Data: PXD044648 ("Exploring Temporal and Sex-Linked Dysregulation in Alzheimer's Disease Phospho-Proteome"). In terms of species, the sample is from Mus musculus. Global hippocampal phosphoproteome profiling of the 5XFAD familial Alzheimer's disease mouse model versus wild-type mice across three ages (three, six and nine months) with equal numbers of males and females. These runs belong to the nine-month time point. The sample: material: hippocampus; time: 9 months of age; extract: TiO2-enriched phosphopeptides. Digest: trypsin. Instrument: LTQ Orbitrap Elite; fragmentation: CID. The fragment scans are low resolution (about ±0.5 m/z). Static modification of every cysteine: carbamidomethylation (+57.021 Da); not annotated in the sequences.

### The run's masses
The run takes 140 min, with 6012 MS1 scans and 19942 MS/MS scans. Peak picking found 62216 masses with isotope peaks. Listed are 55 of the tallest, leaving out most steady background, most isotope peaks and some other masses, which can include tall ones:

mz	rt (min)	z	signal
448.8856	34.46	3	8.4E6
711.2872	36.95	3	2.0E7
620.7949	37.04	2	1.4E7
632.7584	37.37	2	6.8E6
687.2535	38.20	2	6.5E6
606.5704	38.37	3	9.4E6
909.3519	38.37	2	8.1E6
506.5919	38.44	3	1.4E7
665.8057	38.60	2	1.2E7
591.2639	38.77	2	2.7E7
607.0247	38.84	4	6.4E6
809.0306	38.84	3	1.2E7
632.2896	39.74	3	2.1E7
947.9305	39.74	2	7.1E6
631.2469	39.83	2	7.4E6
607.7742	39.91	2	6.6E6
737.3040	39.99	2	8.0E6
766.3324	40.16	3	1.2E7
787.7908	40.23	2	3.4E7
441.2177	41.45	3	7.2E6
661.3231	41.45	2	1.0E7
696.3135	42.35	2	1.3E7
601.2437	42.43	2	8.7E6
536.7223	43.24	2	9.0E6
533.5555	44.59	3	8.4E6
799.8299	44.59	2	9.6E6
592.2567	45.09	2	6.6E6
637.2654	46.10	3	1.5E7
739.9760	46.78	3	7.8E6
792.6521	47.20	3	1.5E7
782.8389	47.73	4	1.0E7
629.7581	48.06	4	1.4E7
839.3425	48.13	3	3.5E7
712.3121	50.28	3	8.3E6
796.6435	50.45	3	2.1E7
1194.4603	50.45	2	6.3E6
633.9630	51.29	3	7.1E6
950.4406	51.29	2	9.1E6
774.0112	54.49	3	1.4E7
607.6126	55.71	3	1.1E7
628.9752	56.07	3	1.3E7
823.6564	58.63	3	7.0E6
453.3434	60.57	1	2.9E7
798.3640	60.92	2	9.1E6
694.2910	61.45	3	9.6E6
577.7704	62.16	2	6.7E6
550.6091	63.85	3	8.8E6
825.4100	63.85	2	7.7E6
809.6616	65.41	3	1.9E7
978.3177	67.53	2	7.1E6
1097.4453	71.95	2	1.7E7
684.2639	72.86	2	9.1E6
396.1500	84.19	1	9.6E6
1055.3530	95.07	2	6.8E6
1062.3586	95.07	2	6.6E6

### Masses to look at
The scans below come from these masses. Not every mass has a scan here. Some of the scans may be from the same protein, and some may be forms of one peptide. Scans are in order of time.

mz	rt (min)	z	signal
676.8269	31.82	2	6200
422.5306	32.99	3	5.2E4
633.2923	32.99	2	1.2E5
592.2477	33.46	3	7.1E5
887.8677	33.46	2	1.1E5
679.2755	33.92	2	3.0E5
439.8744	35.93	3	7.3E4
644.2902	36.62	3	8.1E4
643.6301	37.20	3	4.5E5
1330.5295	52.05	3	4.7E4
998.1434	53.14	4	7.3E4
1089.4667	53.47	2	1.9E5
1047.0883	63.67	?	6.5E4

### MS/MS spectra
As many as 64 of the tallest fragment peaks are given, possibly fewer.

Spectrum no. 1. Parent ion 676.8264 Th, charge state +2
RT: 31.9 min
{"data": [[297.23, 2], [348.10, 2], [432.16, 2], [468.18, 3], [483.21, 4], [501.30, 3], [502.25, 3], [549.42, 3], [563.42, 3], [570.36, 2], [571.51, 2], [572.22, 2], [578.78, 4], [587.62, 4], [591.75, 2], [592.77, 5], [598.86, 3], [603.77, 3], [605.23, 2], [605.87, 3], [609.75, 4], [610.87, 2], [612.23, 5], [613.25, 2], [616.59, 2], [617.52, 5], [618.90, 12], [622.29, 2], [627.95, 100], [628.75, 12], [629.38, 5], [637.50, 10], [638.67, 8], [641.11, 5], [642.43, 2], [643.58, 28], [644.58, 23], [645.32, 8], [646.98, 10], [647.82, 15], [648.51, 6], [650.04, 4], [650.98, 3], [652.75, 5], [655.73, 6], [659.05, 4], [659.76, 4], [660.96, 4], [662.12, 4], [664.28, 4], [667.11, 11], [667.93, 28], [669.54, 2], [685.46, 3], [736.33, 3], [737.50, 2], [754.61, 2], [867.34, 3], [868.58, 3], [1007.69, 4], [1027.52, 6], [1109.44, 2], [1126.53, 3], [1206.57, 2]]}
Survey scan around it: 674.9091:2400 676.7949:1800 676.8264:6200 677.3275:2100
Suggested sequence: VKEEAKS(+79.97)PGEAK, 99%
Matched peaks:
* 468.18 = b4-H2O+
* 483.21 = y5-H2O+
* 501.30 = y5+
* 563.42 = y10++
* 570.36 = y6-H3PO4+
* 627.95 = p-H3PO4++
* 667.93 = p-H2O++
* 685.46 = b6+
* 867.34 = y8+
* 1027.52 = y10-H3PO4+
* 1206.57 = b11+

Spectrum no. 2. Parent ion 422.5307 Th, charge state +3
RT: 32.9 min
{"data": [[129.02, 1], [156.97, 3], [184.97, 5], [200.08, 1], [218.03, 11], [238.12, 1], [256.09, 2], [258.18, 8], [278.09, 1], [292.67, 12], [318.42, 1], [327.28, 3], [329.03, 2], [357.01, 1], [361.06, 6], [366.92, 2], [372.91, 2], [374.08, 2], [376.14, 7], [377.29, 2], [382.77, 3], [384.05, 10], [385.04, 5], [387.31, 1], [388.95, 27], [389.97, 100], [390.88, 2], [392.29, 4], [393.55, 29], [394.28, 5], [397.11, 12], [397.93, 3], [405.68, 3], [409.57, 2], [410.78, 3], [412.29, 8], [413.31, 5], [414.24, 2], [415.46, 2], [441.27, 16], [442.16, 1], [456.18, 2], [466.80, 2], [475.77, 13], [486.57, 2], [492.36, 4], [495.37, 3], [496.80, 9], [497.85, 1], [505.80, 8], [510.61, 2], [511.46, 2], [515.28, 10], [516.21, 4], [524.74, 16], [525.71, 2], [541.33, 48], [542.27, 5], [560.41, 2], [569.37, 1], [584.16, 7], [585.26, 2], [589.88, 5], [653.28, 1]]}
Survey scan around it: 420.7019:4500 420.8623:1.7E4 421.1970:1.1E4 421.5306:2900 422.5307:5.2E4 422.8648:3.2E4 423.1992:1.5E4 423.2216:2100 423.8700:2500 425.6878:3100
Suggested sequence: SPAEAKS(+79.97)PAEAK, 99%
Matched peaks:
* 156.97 = a2+
* 184.97 = b2+
* 218.03 = y2+
* 256.09 = b3+
* 292.67 = b6++ or y6-H3PO4++
* 327.28 = b7-H3PO4++
* 389.97 = p-H3PO4+++
* 392.29 = y8-H3PO4++
* 393.55 = y11+++
* 397.11 = y7-NH3++ or y7-H2O++
* 405.68 = y7++
* 441.27 = y8++
* 456.18 = b5+
* 475.77 = b10-H3PO4++
* 496.80 = y9-H2O++
* 505.80 = y9++
* 515.28 = y5+
* 516.21 = y5+ M+1
* 524.74 = b10++
* 541.33 = y10++
* 589.88 = y11++

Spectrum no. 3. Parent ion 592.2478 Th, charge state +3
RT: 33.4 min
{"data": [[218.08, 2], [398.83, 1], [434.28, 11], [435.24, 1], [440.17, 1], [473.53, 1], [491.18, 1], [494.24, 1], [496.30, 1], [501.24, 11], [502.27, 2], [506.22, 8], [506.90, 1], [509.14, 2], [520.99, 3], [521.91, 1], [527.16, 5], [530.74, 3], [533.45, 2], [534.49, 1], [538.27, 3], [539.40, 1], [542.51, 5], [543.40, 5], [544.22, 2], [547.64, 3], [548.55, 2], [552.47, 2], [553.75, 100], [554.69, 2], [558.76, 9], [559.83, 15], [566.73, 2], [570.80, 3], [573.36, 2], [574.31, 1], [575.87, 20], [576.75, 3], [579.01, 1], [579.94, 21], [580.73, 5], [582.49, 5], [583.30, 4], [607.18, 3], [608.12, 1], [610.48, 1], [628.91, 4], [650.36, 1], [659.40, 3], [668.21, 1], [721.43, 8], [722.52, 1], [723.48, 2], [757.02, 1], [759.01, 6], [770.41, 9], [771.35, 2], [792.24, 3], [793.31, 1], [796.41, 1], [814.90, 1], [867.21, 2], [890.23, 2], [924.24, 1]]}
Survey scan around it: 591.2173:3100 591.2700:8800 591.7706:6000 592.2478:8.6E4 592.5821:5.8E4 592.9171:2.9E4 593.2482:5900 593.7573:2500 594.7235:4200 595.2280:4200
Suggested sequence: EEAKS(+79.97)PGEAKS(+79.97)PGEAK, 99%
Matched peaks:
* 218.08 = y2+
* 434.28 = y8++
* 501.24 = y5+
* 502.27 = y5+ M+1
* 553.75 = b10++
* 559.83 = p-H3PO4+++
* 575.87 = y11++
* 607.18 = b5-H2O+
* 608.12 = b5-H2O+ M+1
* 659.40 = y12++
* 723.48 = y13++
* 759.01 = y14++
* 770.41 = b14-H2O++

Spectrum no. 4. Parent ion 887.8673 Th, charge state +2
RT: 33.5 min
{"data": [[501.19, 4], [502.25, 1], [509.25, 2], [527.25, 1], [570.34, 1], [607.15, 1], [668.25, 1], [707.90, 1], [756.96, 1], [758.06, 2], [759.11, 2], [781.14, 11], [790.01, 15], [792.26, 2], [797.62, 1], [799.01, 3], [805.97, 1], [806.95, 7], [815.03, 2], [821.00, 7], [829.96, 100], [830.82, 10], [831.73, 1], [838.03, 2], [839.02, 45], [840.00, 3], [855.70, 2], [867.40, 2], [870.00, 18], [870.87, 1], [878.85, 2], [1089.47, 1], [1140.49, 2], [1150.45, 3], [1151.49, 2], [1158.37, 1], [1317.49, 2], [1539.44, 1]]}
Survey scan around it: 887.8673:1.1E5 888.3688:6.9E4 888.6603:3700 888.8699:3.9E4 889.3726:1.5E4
Suggested sequence: EEAKS(+79.97)PGEAKS(+79.97)PGEAK, 99%
Matched peaks:
* 501.19 = y5+
* 502.25 = y5+ M+1
* 527.25 = b5-H3PO4+
* 570.34 = y6-H3PO4+
* 607.15 = b5-H2O+
* 668.25 = y6+
* 839.02 = p-H3PO4++
* 867.40 = y8+
* 1089.47 = b10-H2O+
* 1150.45 = y11+
* 1151.49 = y11+ M+1

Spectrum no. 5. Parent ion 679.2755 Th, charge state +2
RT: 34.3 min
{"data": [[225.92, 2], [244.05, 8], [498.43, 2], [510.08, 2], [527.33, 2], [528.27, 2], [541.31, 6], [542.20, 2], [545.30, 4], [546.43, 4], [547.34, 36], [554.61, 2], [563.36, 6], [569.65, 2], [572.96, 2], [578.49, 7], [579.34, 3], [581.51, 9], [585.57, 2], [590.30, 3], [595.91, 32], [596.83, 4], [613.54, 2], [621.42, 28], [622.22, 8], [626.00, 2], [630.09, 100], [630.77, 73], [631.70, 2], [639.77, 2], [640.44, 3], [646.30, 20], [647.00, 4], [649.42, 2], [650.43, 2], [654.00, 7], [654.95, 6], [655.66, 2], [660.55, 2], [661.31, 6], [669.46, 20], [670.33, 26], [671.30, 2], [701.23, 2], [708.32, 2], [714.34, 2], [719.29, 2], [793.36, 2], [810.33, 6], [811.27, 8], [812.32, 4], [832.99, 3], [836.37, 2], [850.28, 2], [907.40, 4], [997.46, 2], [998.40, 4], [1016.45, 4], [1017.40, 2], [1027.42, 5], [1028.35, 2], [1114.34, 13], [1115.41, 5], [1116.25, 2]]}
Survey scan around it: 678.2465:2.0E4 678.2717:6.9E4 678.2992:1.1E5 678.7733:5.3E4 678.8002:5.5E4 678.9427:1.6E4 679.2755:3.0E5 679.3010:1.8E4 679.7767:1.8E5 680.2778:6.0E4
Suggested sequence: S(+79.97)PGEAKS(+79.97)PAEPK, 99%
Matched peaks:
* 244.05 = y2+
* 541.31 = y5+
* 542.20 = y5+ M+1
* 547.34 = y10++
* 595.91 = y11++
* 630.09 = p-H3PO4++
* 670.33 = p-H2O++
* 708.32 = y6+
* 719.29 = b7-H3PO4+
* 907.40 = y8+
* 1016.45 = b10-H3PO4+
* 1017.40 = b10-H3PO4+ M+1
* 1114.34 = b10+
* 1115.41 = b10+ M+1

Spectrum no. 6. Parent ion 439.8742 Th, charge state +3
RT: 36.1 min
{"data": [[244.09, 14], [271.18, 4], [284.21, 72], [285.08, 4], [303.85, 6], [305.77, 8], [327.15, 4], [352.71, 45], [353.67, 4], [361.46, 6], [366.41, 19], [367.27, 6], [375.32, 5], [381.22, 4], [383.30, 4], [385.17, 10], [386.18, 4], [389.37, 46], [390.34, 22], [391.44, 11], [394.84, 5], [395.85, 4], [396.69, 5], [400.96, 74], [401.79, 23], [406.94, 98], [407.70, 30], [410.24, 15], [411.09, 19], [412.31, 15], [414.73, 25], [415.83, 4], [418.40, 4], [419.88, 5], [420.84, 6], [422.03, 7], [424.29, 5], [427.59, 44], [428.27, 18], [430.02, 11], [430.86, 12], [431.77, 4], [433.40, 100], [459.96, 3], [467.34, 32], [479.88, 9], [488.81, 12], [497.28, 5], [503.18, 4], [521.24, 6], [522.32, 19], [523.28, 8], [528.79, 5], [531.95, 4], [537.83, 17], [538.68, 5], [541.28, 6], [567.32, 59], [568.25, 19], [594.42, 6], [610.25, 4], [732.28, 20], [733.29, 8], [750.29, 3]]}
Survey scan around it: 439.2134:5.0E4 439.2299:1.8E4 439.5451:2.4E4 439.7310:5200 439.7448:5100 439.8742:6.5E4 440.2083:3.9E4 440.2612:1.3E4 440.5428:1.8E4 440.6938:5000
Suggested sequence: SPAEPKS(+79.97)PAEPK, 98%
Matched peaks:
* 244.09 = y2+
* 385.17 = b4+
* 389.37 = b7++
* 406.94 = p-H3PO4+++
* 411.09 = y11+++
* 424.29 = b9-H3PO4++
* 467.34 = y8++
* 488.81 = b10-H3PO4++
* 537.83 = b10++
* 541.28 = y5+
* 567.32 = y10++

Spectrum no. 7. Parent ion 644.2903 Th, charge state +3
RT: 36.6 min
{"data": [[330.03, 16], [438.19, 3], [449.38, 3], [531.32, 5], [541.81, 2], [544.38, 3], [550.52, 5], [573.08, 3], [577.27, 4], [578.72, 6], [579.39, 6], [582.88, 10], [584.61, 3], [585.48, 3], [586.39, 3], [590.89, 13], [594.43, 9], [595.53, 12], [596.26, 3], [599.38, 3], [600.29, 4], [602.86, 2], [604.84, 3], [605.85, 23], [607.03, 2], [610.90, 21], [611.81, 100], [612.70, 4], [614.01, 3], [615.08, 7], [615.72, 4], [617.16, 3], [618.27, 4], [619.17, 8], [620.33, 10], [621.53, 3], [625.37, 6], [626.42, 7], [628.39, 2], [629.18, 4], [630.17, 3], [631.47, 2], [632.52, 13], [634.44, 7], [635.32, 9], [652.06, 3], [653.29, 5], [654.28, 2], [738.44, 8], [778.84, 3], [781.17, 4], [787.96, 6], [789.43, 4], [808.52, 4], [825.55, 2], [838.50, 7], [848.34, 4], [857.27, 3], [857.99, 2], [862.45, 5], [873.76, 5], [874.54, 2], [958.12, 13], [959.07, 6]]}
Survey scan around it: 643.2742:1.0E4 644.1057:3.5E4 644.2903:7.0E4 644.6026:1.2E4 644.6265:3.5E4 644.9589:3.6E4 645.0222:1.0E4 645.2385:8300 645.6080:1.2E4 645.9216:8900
Suggested sequence: SPATVKS(+79.97)PGEAKS(+79.97)PSEAK, 90%
Matched peaks:
* 330.03 = y3-NH3+
* 531.32 = y5+
* 590.89 = y11++
* 600.29 = y6-H3PO4+
* 611.81 = p-H3PO4+++
* 653.29 = b7-H3PO4+
* 654.28 = b7-H3PO4+ M+1
* 738.44 = y13++

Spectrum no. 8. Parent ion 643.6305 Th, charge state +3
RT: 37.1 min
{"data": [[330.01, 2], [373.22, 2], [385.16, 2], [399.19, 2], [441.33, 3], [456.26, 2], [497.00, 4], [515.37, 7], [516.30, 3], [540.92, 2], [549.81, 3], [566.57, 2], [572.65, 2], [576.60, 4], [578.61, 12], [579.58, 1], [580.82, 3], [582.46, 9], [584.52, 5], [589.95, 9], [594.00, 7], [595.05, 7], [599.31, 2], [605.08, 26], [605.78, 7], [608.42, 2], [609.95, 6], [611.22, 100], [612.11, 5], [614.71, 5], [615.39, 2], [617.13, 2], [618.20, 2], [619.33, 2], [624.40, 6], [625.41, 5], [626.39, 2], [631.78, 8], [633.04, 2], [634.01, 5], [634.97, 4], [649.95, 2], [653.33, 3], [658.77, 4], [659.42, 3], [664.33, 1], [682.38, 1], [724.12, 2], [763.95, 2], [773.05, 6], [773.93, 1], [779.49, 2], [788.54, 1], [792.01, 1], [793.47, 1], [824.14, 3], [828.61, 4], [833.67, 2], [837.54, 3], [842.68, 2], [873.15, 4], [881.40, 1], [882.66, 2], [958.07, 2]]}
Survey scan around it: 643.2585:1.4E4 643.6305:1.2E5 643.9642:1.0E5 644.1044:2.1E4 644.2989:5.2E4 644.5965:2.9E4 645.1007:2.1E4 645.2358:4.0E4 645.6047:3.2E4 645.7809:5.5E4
Suggested sequence: SPAEAKS(+79.97)PAEAKS(+79.97)PATVK, 98%
Matched peaks:
* 515.37 = y5+
* 516.30 = y5+ M+1
* 540.92 = y11-H3PO4++
* 582.46 = y16+++
* 589.95 = y11++
* 611.22 = p-H3PO4+++
* 653.33 = b7-H3PO4+
* 658.77 = b13-H3PO4++
* 773.05 = y14++
* 824.14 = y16-H3PO4++
* 837.54 = y15++

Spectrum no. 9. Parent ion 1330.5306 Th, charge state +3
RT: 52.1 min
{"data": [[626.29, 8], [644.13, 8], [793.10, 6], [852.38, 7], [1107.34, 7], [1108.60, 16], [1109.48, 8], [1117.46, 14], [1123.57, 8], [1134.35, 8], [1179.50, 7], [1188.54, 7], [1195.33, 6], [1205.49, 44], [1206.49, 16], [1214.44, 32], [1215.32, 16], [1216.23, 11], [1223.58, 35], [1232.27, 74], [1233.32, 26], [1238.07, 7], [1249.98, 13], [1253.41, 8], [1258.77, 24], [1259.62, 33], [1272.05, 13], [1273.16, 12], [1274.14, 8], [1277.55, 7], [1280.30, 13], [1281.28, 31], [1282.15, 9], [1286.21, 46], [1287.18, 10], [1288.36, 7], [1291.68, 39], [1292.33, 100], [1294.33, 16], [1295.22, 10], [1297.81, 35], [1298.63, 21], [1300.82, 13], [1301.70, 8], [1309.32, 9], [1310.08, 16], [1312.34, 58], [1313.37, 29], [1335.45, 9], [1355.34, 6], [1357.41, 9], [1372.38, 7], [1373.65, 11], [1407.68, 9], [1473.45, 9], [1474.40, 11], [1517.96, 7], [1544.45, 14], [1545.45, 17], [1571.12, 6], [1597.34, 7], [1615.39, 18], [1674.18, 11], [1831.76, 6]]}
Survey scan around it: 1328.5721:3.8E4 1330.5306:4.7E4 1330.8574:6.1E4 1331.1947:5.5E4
Suggested sequence: EAQGQEGEEAEEGEEKEEEEGAAATS(+79.97)PPAEEAAS(+79.97)PEK, 85%
Matched peaks:
* 626.29 = b6-NH3+
* 793.10 = y7-H2O+
* 1107.34 = y11-H3PO4+
* 1108.60 = y10+
* 1109.48 = y10+ M+1
* 1205.49 = y11+
* 1206.49 = y11+ M+1
* 1214.44 = b23-H2O++
* 1223.58 = b23++
* 1249.98 = b24-H2O++ or y23-H2O++
* 1258.77 = y23++ or b24++
* 1297.81 = p-H3PO4+++
* 1309.32 = b25++
* 1355.34 = y12-NH3+
* 1372.38 = y12+
* 1407.68 = y26-H2O++
* 1473.45 = y13+ or b14+
* 1544.45 = y14+
* 1545.45 = y14+ M+1
* 1615.39 = y15+
* 1674.18 = y31++

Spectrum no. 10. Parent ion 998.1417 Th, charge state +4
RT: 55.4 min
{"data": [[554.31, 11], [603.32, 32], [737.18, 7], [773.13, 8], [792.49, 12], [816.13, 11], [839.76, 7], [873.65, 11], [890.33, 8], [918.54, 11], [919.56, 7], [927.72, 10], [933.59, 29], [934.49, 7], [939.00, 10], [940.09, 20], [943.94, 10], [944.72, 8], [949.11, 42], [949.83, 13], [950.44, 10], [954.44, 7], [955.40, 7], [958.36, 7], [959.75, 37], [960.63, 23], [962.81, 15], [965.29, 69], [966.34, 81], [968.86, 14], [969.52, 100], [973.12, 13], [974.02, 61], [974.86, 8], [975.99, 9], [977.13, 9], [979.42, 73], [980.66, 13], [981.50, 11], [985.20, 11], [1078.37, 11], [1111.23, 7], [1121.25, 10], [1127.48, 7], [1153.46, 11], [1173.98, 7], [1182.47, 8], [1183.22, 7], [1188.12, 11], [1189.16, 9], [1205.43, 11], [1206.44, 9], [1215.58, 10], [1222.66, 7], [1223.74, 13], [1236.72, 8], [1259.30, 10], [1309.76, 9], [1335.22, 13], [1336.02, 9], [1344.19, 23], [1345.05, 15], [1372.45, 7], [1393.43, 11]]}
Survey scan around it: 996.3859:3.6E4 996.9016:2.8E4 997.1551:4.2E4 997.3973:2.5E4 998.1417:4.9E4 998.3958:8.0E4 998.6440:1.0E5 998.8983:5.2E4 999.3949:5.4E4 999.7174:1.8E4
The same neutral mass as scan 9, in a different charge state, but 3 min later. The peaks in common include that scan's b23++, b25++, y11+ and y12+.
Suggested sequence: EAQGQEGEEAEEGEEKEEEEGAAATS(+79.97)PPAEEAAS(+79.97)PEK, 85%; alternatively EAQGQEGEEAEEGEEKEEEEGAAAT(+79.97)SPPAEEAAS(+79.97)PEK, 5%
Positional isomers that this scan does not fully resolve.
Matched peaks, assuming the first:
* 603.32 = y11++
* 839.76 = y23+++
* 958.36 = b9+
* 974.02 = p-H3PO4++++
* 1188.12 = b22++
* 1205.43 = y11+
* 1206.44 = y11+ M+1
* 1223.74 = b23++
* 1259.30 = y23++ or b24++
* 1309.76 = b25++
* 1344.19 = b26-H3PO4++
* 1372.45 = y12+
* 1393.43 = b26++

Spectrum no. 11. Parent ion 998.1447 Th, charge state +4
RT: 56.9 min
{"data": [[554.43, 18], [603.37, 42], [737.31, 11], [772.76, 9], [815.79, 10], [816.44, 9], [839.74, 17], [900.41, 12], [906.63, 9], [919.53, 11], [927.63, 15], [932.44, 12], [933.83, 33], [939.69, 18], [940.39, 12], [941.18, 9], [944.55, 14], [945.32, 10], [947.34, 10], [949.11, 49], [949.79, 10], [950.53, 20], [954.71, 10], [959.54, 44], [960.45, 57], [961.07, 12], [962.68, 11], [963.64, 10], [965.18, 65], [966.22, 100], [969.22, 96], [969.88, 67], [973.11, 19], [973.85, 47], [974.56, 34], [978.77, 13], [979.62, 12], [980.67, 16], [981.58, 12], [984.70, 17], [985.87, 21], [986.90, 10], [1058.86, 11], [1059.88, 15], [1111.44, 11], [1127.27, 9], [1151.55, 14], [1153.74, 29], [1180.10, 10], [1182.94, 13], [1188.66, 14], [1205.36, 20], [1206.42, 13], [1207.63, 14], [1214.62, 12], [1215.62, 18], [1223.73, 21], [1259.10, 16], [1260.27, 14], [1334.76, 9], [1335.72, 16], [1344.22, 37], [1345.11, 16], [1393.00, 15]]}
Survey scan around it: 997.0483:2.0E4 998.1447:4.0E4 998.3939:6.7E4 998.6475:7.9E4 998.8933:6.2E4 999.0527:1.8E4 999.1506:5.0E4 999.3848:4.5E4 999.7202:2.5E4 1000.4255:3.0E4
Same precursor as scan 10, but 2 min later. Recurring here: scan 10's b23++, y11+ and y11++.
Suggested sequence: EAQGQEGEEAEEGEEKEEEEGAAATS(+79.97)PPAEEAAS(+79.97)PEK, 80%; alternatively EAQGQEGEEAEEGEEKEEEEGAAAT(+79.97)SPPAEEAAS(+79.97)PEK, 10%
Positional isomers that this scan does not fully resolve.
Matched peaks, assuming the first:
* 603.37 = y11++
* 737.31 = y13++ or b14++
* 940.39 = y8+
* 973.85 = p-H3PO4++++
* 1205.36 = y11+
* 1206.42 = y11+ M+1
* 1223.73 = b23++
* 1259.10 = y23++ or b24++
* 1344.22 = b26-H3PO4++
* 1393.00 = b26++ or b27-H3PO4++

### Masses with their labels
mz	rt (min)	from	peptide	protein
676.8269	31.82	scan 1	VKEEAKS(+79.97)PGEAK	Nefh
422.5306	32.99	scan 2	SPAEAKS(+79.97)PAEAK	Nefh
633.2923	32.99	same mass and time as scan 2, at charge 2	SPAEAKS(+79.97)PAEAK	Nefh
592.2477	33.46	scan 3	EEAKS(+79.97)PGEAKS(+79.97)PGEAK	Nefh
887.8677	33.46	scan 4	EEAKS(+79.97)PGEAKS(+79.97)PGEAK	Nefh
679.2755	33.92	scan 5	S(+79.97)PGEAKS(+79.97)PAEPK	Nefh
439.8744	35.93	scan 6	SPAEPKS(+79.97)PAEPK	Nefh
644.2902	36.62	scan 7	SPATVKS(+79.97)PGEAKS(+79.97)PSEAK	Nefh
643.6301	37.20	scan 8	SPAEAKS(+79.97)PAEAKS(+79.97)PATVK	Nefh
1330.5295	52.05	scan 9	EAQGQEGEEAEEGEEKEEEEGAAATS(+79.97)PPAEEAAS(+79.97)PEK	Nefh
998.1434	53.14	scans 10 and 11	EAQGQEGEEAEEGEEKEEEEGAAATS(+79.97)PPAEEAAS(+79.97)PEK (site uncertain)	Nefh
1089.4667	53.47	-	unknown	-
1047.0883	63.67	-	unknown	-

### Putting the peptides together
- Scans 1, 2, 3, 4, 5, 6, 7, 8, 9, 10 and 11: 8 peptides of Neurofilament heavy polypeptide (Nefh, P19246). These scans cover residues 475-511, 517-534, 553-570, 583-612 and 625-642 of its 1090 residues.